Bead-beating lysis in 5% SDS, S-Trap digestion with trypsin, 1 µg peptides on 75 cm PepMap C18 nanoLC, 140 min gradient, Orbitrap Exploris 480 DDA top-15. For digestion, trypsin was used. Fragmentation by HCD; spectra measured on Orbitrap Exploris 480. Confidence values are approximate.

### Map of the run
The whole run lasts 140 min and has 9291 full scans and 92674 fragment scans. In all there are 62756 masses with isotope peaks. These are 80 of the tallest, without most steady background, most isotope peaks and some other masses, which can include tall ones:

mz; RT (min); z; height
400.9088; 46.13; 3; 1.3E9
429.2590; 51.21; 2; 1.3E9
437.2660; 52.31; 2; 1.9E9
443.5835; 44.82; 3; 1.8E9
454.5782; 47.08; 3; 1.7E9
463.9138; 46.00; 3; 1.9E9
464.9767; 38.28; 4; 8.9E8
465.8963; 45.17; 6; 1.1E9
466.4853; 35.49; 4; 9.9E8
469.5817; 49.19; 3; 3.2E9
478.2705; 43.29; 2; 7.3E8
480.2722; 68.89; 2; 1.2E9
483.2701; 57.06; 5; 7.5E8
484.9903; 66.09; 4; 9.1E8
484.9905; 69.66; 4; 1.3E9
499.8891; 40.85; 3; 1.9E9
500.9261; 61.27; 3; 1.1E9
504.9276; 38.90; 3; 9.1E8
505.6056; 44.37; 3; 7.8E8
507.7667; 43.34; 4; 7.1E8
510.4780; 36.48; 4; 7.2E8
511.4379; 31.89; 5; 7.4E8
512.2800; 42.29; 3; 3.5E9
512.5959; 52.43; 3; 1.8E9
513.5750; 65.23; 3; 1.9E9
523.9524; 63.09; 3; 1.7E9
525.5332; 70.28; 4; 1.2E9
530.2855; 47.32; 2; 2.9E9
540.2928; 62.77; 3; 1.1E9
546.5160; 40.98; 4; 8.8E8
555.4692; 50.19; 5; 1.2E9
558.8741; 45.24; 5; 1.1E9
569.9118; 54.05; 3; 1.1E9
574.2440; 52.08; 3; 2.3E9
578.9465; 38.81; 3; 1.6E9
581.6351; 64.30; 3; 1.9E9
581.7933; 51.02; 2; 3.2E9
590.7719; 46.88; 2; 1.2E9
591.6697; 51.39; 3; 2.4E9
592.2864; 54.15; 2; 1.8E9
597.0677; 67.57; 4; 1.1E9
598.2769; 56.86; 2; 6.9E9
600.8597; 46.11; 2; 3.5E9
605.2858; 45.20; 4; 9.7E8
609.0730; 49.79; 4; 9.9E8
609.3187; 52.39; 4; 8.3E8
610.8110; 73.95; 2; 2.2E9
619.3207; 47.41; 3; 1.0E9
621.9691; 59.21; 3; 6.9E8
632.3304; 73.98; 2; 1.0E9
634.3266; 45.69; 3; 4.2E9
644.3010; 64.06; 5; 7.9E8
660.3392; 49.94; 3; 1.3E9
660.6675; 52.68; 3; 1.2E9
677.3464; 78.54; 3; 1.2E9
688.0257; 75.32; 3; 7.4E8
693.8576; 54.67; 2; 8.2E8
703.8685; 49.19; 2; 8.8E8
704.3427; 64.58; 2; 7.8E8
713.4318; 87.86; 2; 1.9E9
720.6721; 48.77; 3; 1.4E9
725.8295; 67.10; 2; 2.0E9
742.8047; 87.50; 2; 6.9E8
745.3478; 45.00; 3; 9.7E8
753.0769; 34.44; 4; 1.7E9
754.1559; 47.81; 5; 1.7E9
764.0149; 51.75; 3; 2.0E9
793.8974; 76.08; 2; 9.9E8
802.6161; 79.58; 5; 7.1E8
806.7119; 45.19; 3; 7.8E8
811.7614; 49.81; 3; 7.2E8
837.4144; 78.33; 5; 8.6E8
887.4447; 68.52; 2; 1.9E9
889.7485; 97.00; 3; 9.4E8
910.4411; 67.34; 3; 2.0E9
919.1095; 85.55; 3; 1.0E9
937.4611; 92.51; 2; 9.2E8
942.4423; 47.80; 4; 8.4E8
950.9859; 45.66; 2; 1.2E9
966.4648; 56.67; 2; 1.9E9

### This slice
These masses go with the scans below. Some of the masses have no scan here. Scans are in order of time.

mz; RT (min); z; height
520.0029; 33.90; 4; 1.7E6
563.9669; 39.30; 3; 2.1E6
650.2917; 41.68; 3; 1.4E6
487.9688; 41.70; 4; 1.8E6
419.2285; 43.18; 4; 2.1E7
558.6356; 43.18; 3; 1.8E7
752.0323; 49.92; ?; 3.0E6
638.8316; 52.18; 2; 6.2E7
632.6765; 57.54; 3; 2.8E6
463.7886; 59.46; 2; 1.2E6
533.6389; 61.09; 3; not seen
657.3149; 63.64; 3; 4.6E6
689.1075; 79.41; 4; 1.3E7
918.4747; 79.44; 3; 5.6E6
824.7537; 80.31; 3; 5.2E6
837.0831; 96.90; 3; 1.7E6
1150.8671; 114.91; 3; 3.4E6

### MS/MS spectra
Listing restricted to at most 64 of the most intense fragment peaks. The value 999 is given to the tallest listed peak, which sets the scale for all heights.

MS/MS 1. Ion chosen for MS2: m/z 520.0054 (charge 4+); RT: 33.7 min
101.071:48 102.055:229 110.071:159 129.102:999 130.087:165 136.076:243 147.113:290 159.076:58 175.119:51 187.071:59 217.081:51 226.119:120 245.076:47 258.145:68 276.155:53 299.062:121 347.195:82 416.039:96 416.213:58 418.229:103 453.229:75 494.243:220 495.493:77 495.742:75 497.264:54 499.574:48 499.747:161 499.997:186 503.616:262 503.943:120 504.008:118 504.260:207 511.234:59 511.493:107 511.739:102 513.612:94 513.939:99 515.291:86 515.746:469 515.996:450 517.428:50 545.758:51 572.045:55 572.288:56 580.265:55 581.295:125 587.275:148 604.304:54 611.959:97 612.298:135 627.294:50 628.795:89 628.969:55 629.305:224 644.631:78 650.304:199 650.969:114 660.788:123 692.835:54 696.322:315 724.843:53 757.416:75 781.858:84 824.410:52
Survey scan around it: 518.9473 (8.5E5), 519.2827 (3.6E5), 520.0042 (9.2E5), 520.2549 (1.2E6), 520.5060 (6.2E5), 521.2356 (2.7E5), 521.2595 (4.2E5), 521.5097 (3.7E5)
Interpreted peaks: 102.06 (Imm-E), 129.10 (y1-18), 130.09 (y1-17), 136.08 (Imm-Y), 147.11 (y1), 159.08 (internal DA-28), 187.07 (internal DA), 226.12 (b2-18), 258.15 (b5(2+)), 276.16 (y2), 347.20 (y3), 416.21 (b4), 418.23 (y4), 494.24 (y8(2+)), 497.26 (b5-18), 499.57 (b13(3+)), 515.29 (b5), 515.75 (precursor-17(4+)), 516.00 (precursor-17(4+) 13C), 545.76 (b10(2+)), 581.30 (y5), 587.28 (y10(2+)), 611.96 (y16(3+)), 612.30 (b6-17), 627.29 (b11(2+)), 628.80 (y11-64(2+)), 650.30 (y17(3+)), 660.79 (y11(2+)), 696.32 (y6), 724.84 (y12(2+)), 757.42 (b7), 781.86 (y13(2+)), 824.41 (y7)
Top hit: KDATVNKM(+15.99)GEYKDYAAEK
Assignment confidence: almost certain, 99%

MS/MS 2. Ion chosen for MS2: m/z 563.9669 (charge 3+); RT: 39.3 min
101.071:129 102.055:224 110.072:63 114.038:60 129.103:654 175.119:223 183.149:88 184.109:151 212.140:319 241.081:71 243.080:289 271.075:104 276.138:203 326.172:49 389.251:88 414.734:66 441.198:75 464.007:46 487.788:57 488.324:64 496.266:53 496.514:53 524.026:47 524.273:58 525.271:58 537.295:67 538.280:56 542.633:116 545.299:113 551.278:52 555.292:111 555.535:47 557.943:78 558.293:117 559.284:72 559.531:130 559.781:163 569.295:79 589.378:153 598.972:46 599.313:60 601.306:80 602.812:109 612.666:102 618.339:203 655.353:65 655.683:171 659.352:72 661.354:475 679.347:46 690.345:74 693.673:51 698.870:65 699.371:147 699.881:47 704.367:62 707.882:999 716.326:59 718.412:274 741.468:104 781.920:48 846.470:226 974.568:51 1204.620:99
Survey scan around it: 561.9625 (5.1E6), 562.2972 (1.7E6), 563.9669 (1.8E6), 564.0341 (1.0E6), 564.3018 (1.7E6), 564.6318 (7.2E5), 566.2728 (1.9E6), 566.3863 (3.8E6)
Interpreted peaks: 101.07 (Imm-Q), 102.06 (Imm-E), 175.12 (y1), 212.14 (b2-64), 276.14 (b2), 326.17 (internal PID), 389.25 (y3), 414.73 (y7-18(2+)), 441.20 (internal PIDD), 487.79 (y8(2+)), 488.32 (y4), 542.63 (precursor-64(3+)), 545.30 (y9(2+)), 558.29 (precursor-17(3+)), 569.30 (internal PIDDK), 601.31 (b5), 602.81 (y10(2+)), 659.35 (y11(2+)), 698.87 (y12-18(2+)), 699.37 (y12-17(2+)), 707.88 (y12(2+)), 716.33 (b6), 718.41 (y6), 846.47 (y7), 974.57 (y8), 1204.62 (y10)
Top hit: M(+15.99)KPIDDKQETVTIR
Assignment confidence: almost certain, 99%

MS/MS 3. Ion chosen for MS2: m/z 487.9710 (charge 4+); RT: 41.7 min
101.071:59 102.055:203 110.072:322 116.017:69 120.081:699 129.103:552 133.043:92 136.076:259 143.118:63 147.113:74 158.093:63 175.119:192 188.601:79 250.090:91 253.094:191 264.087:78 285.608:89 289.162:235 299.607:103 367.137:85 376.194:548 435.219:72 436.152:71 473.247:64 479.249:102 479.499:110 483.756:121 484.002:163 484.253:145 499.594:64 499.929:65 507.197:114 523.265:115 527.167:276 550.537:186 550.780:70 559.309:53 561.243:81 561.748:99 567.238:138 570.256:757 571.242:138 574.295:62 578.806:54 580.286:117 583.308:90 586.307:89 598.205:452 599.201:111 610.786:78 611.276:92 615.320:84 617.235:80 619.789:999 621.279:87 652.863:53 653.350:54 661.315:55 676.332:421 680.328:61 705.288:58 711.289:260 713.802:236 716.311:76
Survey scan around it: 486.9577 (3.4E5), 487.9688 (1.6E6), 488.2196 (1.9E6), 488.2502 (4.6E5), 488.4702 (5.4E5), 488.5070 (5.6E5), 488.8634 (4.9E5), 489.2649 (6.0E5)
Interpreted peaks: 102.06 (Imm-E), 110.07 (Imm-H), 120.08 (Imm-F), 133.04 (Imm-C(cam)), 158.09 (y1-17), 175.12 (y1), 188.60 (y4(2+)), 253.09 (b2), 264.09 (b4(2+)), 289.16 (y3), 299.61 (b5(2+)), 367.14 (b3), 376.19 (y4), 523.27 (y5), 527.17 (b4), 570.26 (y10(2+)), 580.29 (y6), 598.21 (b5), 610.79 (y11-18(2+)), 611.28 (y11-17(2+)), 619.79 (y11(2+)), 676.33 (y12(2+)), 705.29 (b12-17(2+)), 711.29 (b6), 713.80 (b12(2+))
Top hit: DHNC(+57.02)ALVC(+57.02)RNEGFSGGR
Assignment confidence: almost certain, 99%

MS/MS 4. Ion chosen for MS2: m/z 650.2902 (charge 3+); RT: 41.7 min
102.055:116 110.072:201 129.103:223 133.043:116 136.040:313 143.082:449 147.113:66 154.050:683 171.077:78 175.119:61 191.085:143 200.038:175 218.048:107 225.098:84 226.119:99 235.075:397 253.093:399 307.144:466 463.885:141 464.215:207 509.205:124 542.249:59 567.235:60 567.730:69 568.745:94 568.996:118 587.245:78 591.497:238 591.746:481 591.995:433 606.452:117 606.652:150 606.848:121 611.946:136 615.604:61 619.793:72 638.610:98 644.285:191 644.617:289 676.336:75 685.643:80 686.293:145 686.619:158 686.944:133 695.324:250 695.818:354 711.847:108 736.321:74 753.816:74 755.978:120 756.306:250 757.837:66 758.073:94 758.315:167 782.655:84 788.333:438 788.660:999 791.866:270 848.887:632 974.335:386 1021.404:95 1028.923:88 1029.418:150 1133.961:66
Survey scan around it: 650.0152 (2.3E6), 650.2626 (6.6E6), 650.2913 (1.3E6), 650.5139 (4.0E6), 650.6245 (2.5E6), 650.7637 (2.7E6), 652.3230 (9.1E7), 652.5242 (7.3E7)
Same neutral mass as scan 3, at another charge and at about the same time. Shared peaks include scan 3's b2, y1, y11(2+) and y12(2+).
Interpreted peaks: 102.06 (Imm-E), 110.07 (Imm-H), 133.04 (Imm-C(cam)), 175.12 (y1), 225.10 (a2), 253.09 (b2), 611.95 (y16(3+)), 619.79 (y11(2+)), 644.29 (precursor-18(3+)), 644.62 (precursor-17(3+)), 676.34 (y12(2+)), 711.85 (y13(2+)), 791.87 (y14(2+)), 848.89 (y15(2+))
Top hit: DHNC(+57.02)ALVC(+57.02)RNEGFSGGR
Assignment confidence: highly likely, 90%

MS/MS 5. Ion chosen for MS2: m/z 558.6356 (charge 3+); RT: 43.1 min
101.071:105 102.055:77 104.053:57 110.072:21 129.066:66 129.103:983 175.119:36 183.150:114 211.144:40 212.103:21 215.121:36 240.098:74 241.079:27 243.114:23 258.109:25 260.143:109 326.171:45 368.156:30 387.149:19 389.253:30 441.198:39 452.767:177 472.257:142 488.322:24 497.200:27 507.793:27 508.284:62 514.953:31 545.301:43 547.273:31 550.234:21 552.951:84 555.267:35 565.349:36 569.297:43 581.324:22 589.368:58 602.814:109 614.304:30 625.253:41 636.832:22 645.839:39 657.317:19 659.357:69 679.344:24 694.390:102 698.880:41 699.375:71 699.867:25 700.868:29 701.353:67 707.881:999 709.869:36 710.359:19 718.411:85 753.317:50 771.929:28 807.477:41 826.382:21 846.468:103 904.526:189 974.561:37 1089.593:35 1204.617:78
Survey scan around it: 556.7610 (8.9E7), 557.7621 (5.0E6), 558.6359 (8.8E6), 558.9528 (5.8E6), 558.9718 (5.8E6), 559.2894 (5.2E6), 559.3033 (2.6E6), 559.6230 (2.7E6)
Against scan 2, the neutral mass is about 15.99 Da lighter. Shared peaks include scan 2's y6, y7, y8, y9(2+), y10, y10(2+), y11(2+) and y12(2+). Shifted by that mass: that scan's b2 to 260.14.
Interpreted peaks: 101.07 (Imm-Q), 102.06 (Imm-E), 104.05 (Imm-M), 175.12 (y1), 183.15 (internal PI-28), 211.14 (internal PI), 240.10 (internal QE-18), 243.11 (b2-17), 258.11 (internal QE), 260.14 (b2), 326.17 (internal PID), 389.25 (y3), 441.20 (internal PIDD), 472.26 (y12(3+)), 488.32 (y4), 514.95 (y13(3+)), 545.30 (y9(2+)), 569.30 (internal PIDDK), 589.37 (y5), 602.81 (y10(2+)), 659.36 (y11(2+)), 698.88 (y12-18(2+)), 699.38 (y12-17(2+)), 707.88 (y12(2+)), 718.41 (y6), 771.93 (y13(2+)), 846.47 (y7), 974.56 (y8), 1089.59 (y9), 1204.62 (y10)
Top hit: MKPIDDKQETVTIR
Assignment confidence: almost certain, 99%

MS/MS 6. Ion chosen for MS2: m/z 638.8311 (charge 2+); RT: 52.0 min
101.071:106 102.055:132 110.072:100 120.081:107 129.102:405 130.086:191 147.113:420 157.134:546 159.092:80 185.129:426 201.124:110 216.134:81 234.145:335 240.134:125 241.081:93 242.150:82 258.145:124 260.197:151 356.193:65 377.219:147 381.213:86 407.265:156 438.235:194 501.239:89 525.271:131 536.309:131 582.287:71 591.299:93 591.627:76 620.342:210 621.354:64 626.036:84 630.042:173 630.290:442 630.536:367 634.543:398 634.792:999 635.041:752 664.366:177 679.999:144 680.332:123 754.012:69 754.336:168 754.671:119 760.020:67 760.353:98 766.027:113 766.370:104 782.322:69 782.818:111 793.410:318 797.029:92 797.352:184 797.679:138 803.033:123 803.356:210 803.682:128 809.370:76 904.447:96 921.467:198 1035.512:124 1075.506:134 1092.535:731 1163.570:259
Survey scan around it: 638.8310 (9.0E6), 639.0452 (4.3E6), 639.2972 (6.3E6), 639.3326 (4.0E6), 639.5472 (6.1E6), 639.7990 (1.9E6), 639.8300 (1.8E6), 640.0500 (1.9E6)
Interpreted peaks: 101.07 (Imm-Q), 102.06 (Imm-E), 120.08 (Imm-F), 129.10 (y1-18), 130.09 (y1-17), 147.11 (y1), 157.13 (a2), 185.13 (b2), 242.15 (b3), 260.20 (y2), 356.19 (b4), 407.27 (y3), 536.31 (y4), 582.29 (y10(2+)), 664.37 (y5), 793.41 (y6), 904.45 (y7-17), 921.47 (y7), 1035.51 (y8), 1075.51 (y9-17), 1092.54 (y9), 1163.57 (y10)
Top hit: LAGNQEQEFLK
Assignment confidence: almost certain, 99%

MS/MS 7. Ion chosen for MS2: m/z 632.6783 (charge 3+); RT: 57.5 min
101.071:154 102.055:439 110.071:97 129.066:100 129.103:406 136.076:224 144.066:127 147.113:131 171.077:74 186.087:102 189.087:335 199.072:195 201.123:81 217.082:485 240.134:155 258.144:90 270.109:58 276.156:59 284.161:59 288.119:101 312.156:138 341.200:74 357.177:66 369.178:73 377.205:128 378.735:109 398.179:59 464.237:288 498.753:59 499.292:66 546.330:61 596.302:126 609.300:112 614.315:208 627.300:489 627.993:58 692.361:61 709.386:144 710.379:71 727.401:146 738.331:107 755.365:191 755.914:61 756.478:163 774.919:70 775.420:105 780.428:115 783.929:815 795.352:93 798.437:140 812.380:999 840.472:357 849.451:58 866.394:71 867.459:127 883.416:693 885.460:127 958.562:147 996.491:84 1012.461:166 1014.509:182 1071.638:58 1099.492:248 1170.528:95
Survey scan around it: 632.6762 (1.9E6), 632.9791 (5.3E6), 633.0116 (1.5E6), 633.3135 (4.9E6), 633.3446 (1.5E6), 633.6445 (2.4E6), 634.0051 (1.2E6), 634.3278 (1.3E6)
Interpreted peaks: 102.06 (Imm-E), 110.07 (Imm-H), 129.10 (y1-18), 147.11 (y1), 189.09 (a2), 199.07 (b2-18), 201.12 (y2-17), 217.08 (b2), 312.16 (b3-18), 369.18 (b4-18), 378.74 (y7(2+)), 546.33 (y5), 774.92 (y15-18(2+)), 775.42 (y15-17(2+)), 783.93 (y15(2+)), 840.47 (y16(2+)), 958.56 (y9), 1071.64 (y10)
Top hit: DTIGSVDHITTPLAEKAK
Assignment confidence: highly likely, 90%
Looks chimeric with: EKLQDIASEAGQYSTEK (3+, m/z 632.98): 258.14 (b2), 276.16 (y2), 377.21 (y3), 464.24 (y4), 499.29 (b4), 614.32 (b5), 627.30 (y5), 727.40 (b6), 798.44 (b7), 812.38 (y7), 883.42 (y8), 1012.46 (y9), 1014.51 (b9), 1099.49 (y10), 1170.53 (y11)

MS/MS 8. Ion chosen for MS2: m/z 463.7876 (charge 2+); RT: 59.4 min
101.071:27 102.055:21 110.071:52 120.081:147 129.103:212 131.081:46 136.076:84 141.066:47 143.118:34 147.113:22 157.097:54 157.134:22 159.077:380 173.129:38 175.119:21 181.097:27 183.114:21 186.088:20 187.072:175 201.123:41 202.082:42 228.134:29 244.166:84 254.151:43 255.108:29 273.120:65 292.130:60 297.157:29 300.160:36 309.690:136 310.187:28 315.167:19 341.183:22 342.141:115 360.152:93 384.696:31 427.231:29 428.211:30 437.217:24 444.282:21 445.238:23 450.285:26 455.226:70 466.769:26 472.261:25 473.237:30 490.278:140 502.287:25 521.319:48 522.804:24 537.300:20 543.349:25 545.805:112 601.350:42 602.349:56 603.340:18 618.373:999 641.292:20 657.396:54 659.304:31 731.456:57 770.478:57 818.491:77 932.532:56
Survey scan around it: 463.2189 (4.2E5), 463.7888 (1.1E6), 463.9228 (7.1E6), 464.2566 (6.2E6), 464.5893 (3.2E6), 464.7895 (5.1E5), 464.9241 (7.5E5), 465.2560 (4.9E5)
Interpreted peaks: 129.10 (a2), 147.11 (y1), 157.10 (b2), 244.17 (y2), 444.28 (y4), 543.35 (y5), 657.40 (y6), 770.48 (y7)
Top hit: GVLNVTVPK
Assignment confidence: highly likely, 90%

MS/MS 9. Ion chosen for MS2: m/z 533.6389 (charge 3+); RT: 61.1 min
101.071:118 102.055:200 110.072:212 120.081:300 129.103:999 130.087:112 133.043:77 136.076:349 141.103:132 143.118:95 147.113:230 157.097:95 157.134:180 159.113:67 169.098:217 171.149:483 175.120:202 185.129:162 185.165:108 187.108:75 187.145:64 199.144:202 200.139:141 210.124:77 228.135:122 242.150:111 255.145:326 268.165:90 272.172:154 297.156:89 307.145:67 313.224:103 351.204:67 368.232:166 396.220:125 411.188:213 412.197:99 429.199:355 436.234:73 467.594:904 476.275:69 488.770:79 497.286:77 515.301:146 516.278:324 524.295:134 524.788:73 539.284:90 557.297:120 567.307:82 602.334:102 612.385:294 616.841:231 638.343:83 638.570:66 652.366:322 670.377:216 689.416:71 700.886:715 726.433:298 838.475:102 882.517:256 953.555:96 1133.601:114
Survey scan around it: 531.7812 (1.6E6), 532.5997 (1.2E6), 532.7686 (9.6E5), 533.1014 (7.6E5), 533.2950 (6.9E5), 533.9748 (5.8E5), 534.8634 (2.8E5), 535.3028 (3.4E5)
Interpreted peaks: 102.06 (Imm-E), 129.10 (y1-18), 130.09 (y1-17), 147.11 (y1), 171.15 (a2), 199.14 (b2), 268.17 (internal VPA), 467.59 (y13(3+)), 567.31 (y10(2+)), 616.84 (y11(2+)), 652.37 (y12(2+)), 689.42 (y6), 700.89 (y13(2+)), 1133.60 (y10)
Top hit: VVPAVSEEVKDSLVK
Assignment confidence: highly likely, 90%

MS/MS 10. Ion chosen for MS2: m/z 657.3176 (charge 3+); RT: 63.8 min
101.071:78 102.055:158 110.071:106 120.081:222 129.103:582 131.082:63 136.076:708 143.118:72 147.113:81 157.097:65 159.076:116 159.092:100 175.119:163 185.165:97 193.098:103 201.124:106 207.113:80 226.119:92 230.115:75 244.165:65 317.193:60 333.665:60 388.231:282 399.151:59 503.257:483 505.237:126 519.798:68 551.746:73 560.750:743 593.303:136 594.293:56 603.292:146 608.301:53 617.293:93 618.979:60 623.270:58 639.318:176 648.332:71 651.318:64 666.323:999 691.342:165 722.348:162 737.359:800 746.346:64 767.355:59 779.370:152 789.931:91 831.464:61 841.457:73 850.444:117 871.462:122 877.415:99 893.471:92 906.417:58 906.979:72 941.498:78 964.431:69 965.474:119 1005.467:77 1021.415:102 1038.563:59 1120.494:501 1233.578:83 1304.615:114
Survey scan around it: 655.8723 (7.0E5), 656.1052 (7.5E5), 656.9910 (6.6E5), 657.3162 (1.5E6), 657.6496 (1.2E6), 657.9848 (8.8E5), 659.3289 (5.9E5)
Interpreted peaks: 102.06 (Imm-E), 110.07 (Imm-H), 129.10 (a2), 136.08 (Imm-Y), 157.10 (b2), 175.12 (y1), 317.19 (y3), 333.67 (y6(2+)), 388.23 (y4), 399.15 (internal GPED), 503.26 (y5), 551.75 (b11-18(2+)), 560.75 (b11(2+)), 593.30 (b6), 617.29 (b12(2+)), 666.32 (y6), 722.35 (b7), 737.36 (y7), 779.37 (b8), 850.44 (y8), 965.47 (y9), 1005.47 (b10), 1120.49 (b11), 1233.58 (b12), 1304.62 (b13)
Top hit: VGEGHLEGPEDLAYDAAAR
Assignment confidence: almost certain, 99%

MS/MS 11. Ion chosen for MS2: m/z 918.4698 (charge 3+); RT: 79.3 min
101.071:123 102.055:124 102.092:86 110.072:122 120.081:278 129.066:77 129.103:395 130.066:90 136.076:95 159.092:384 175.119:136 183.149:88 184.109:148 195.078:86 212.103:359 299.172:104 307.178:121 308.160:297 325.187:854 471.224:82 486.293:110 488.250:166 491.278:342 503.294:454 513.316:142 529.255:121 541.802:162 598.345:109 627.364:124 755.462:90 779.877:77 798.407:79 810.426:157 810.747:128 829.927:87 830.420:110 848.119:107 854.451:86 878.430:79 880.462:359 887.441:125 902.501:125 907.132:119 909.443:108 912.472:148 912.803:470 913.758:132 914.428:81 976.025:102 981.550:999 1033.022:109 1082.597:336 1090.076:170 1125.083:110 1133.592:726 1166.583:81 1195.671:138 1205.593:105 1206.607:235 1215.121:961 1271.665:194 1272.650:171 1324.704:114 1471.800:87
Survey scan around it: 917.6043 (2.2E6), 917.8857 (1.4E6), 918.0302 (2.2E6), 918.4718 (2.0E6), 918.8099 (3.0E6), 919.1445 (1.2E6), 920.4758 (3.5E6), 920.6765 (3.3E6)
Interpreted peaks: 101.07 (Imm-Q), 102.06 (Imm-E), 120.08 (Imm-F), 136.08 (Imm-Y), 175.12 (y1), 184.11 (a2), 195.08 (b2-17), 212.10 (b2), 307.18 (b3-18), 308.16 (b3-17), 325.19 (b3), 471.22 (b4-17), 488.25 (b4), 491.28 (y8(2+)), 513.32 (y4), 541.80 (y9(2+)), 598.35 (y10(2+)), 627.36 (y5), 755.46 (y6), 779.88 (b13(2+)), 878.43 (b15-17(2+)), 880.46 (y22(3+)), 902.50 (y15(2+)), 912.47 (precursor-18(3+)), 912.80 (precursor-17(3+)), 976.03 (y16(2+)), 981.55 (y8), 1082.60 (y9), 1090.08 (y18(2+)), 1125.08 (y19-17(2+)), 1133.59 (y19(2+)), 1195.67 (y10), 1206.61 (y20-17(2+)), 1215.12 (y20(2+)), 1271.67 (y21(2+)), 1324.70 (y11), 1471.80 (y12)
Top hit: NPIYSNNFGKFFEITPEKNPQLR
Assignment confidence: almost certain, 99%

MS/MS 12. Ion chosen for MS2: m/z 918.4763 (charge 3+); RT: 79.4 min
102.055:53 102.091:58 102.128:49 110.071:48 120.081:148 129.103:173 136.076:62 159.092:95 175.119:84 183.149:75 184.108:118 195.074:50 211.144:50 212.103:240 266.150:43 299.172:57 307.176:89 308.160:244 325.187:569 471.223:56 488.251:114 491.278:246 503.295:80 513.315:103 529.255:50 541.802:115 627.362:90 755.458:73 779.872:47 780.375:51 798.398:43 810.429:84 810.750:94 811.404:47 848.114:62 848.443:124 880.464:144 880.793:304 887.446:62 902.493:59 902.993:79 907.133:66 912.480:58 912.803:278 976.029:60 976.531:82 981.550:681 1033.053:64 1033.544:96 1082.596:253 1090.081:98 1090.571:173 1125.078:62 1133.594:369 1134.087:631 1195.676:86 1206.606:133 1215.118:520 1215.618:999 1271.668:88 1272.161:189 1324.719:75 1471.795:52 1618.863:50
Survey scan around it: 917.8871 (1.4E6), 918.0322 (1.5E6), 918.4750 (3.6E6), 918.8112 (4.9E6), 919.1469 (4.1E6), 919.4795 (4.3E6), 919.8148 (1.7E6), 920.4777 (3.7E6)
Same precursor as scan 11 and at about the same time. Shared peaks include that scan's y11, y12, y15(2+), y16(2+), y19(2+), y20(2+), y21(2+) and y22(3+).
Interpreted peaks: 102.06 (Imm-E), 120.08 (Imm-F), 136.08 (Imm-Y), 175.12 (y1), 183.15 (internal PI-28), 184.11 (a2), 195.07 (b2-17), 211.14 (internal PI), 212.10 (b2), 307.18 (b3-18), 308.16 (b3-17), 325.19 (b3), 471.22 (b4-17), 488.25 (b4), 491.28 (y8(2+)), 513.32 (y4), 541.80 (y9(2+)), 627.36 (y5), 755.46 (y6), 779.87 (b13(2+)), 780.38 (b13(2+) 13C), 848.11 (y21(3+)), 848.44 (y21(3+) 13C), 880.46 (y22(3+)), 880.79 (y22(3+) 13C), 902.49 (y15(2+)), 902.99 (y15(2+) 13C), 912.48 (precursor-18(3+)), 912.80 (precursor-17(3+)), 976.03 (y16(2+)), 976.53 (y16(2+) 13C), 981.55 (y8), 1033.05 (y17(2+)), 1082.60 (y9), 1125.08 (y19-17(2+)), 1133.59 (y19(2+)), 1134.09 (y19(2+) 13C), 1195.68 (y10), 1206.61 (y20-17(2+)), 1215.12 (y20(2+)), 1215.62 (y20(2+) 13C), 1271.67 (y21(2+)), 1272.16 (y21(2+) 13C), 1324.72 (y11), 1471.80 (y12), 1618.86 (y13)
Top hit: NPIYSNNFGKFFEITPEKNPQLR
Assignment confidence: almost certain, 99%

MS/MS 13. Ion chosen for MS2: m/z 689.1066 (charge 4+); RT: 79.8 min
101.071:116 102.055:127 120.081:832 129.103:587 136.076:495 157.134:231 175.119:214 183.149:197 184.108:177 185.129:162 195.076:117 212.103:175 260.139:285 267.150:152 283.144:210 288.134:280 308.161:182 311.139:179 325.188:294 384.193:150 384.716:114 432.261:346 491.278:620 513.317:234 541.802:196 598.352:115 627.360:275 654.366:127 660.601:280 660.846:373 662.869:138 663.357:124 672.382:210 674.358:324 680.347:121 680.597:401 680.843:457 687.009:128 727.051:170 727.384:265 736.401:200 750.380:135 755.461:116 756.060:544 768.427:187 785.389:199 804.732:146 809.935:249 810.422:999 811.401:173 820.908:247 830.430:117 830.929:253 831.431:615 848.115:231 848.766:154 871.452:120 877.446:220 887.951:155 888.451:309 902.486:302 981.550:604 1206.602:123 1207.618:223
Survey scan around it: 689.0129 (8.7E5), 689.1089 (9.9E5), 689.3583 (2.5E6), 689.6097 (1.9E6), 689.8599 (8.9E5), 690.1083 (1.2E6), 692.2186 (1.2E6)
Same neutral mass as scan 11, in a different charge state and at about the same time. Shared peaks include scan 11's y1, y4, y5, y6, y8, y8(2+), y9(2+) and y15(2+).
Interpreted peaks: 101.07 (Imm-Q), 102.06 (Imm-E), 120.08 (Imm-F), 136.08 (Imm-Y), 175.12 (y1), 184.11 (a2), 195.08 (b2-17), 212.10 (b2), 308.16 (b3-17), 325.19 (b3), 491.28 (y8(2+)), 513.32 (y4), 541.80 (y9(2+)), 627.36 (y5), 660.60 (y22(4+)), 660.85 (y22(4+) 13C), 662.87 (y11(2+)), 727.05 (y18(3+)), 727.38 (y18(3+) 13C), 736.40 (y12(2+)), 755.46 (y6), 756.06 (y19(3+)), 809.94 (y13(2+)), 810.42 (y20(3+)), 848.12 (y21(3+)), 902.49 (y15(2+)), 981.55 (y8), 1206.60 (y20-17(2+))
Top hit: NPIYSNNFGKFFEITPEKNPQLR
Assignment confidence: almost certain, 99%

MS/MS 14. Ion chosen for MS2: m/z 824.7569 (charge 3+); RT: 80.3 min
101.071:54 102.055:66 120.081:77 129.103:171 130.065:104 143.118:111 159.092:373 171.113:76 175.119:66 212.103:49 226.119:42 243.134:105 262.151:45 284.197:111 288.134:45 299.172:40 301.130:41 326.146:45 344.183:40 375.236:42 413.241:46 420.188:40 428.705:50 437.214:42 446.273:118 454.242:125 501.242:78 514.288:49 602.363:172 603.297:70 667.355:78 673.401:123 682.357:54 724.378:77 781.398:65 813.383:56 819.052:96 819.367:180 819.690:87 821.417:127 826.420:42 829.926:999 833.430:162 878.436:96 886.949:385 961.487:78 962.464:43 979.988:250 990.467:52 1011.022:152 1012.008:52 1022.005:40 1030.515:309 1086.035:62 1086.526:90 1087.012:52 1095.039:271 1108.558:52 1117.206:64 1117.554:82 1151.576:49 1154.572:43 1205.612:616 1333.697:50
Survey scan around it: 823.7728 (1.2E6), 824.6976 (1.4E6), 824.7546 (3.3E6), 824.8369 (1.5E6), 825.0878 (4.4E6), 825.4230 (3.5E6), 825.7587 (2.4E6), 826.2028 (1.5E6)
Interpreted peaks: 101.07 (Imm-Q), 102.06 (Imm-E), 120.08 (Imm-F), 143.12 (a2), 159.09 (Imm-W), 171.11 (b2), 175.12 (y1), 212.10 (internal NP), 243.13 (internal IE), 262.15 (y2), 284.20 (b3), 288.13 (internal TW), 299.17 (internal AGVA), 301.13 (internal WN), 326.15 (internal NPN), 344.18 (internal IET), 375.24 (y3), 413.24 (b4), 446.27 (y4), 454.24 (internal PNNK), 514.29 (b5), 602.36 (y6), 667.36 (y12(2+)), 673.40 (y7), 682.36 (b6-18), 724.38 (y13(2+)), 781.40 (y14(2+)), 821.42 (y15-17(2+)), 829.93 (y15(2+)), 833.43 (y8), 878.44 (y16-17(2+)), 886.95 (y16(2+)), 961.49 (y9), 979.99 (y17(2+)), 1022.01 (y18-17(2+)), 1030.52 (y18(2+)), 1086.04 (y19-18(2+)), 1086.53 (y19-17(2+)), 1095.04 (y19(2+)), 1108.56 (y10), 1151.58 (y20(2+)), 1205.61 (y11), 1333.70 (y12)
Top hit: GLIETWNPNNKPFQC(+57.02)AGVALSR
Assignment confidence: almost certain, 99%

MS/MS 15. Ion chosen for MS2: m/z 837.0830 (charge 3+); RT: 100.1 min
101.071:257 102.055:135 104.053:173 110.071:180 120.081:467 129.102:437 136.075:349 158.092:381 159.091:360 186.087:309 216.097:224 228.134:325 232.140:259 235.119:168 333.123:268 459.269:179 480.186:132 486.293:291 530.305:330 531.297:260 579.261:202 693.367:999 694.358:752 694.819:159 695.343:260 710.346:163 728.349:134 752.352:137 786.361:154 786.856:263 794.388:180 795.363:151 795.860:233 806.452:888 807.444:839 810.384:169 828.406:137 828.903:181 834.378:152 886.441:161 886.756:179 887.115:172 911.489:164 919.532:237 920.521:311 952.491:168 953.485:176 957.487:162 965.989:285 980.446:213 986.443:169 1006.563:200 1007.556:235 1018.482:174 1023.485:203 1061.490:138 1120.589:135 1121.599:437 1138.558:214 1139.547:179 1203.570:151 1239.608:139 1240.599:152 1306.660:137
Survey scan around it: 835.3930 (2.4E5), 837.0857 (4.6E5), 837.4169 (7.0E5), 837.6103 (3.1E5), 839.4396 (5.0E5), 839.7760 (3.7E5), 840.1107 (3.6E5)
Interpreted peaks: no ion series assigned
Top hit: unassigned

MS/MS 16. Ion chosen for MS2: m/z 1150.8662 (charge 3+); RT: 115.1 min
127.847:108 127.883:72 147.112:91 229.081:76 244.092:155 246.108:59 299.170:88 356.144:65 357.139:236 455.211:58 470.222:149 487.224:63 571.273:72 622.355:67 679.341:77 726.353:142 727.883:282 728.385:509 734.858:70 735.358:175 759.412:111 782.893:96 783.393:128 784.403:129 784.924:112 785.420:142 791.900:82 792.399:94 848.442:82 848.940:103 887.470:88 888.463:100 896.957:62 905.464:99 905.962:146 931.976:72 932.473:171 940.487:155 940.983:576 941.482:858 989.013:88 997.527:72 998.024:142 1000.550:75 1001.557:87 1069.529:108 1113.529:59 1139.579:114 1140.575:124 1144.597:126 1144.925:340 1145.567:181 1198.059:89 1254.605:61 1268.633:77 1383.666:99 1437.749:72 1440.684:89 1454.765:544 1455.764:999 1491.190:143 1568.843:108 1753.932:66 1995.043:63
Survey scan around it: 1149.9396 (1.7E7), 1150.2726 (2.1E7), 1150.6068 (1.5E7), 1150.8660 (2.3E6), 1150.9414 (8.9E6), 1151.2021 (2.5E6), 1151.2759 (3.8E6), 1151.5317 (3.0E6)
Interpreted peaks: 147.11 (y1), 229.08 (b2), 357.14 (b3), 470.22 (b4), 571.27 (b5), 679.34 (y6), 726.35 (y13-18(2+)), 735.36 (y13(2+)), 1198.06 (y21(2+)), 1254.61 (y22(2+)), 1440.68 (y25(2+)), 1491.19 (y26(2+))
Top hit: (+42.01)-ADQLTDEQISEFKEAFSLFDKDGDGC(+57.02)ITTK
Assignment confidence: highly likely, 90%
Looks chimeric with: TNDRPSIGNLAGANSLLNALPEEVIQHTFNLK (3+, m/z 1149.60): 487.22 (b4), 622.36 (y5), 759.41 (y6), 887.47 (y7), 1000.55 (y8), 1139.58 (b11), 1454.77 (y12)

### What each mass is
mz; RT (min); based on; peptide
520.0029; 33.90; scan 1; KDATVNKM(+15.99)GEYKDYAAEK
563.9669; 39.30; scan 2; M(+15.99)KPIDDKQETVTIR
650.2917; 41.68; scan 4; DHNC(+57.02)ALVC(+57.02)RNEGFSGGR
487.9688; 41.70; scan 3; DHNC(+57.02)ALVC(+57.02)RNEGFSGGR
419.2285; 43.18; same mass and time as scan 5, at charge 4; MKPIDDKQETVTIR
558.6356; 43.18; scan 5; MKPIDDKQETVTIR
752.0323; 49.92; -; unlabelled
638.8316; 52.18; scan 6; LAGNQEQEFLK
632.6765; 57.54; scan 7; DTIGSVDHITTPLAEKAK
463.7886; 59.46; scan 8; GVLNVTVPK
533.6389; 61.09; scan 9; VVPAVSEEVKDSLVK
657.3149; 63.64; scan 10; VGEGHLEGPEDLAYDAAAR
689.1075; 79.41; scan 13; NPIYSNNFGKFFEITPEKNPQLR
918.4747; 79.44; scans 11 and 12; NPIYSNNFGKFFEITPEKNPQLR
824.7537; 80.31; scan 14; GLIETWNPNNKPFQC(+57.02)AGVALSR
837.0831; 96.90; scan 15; unlabelled
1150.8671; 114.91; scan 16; (+42.01)-ADQLTDEQISEFKEAFSLFDKDGDGC(+57.02)ITTK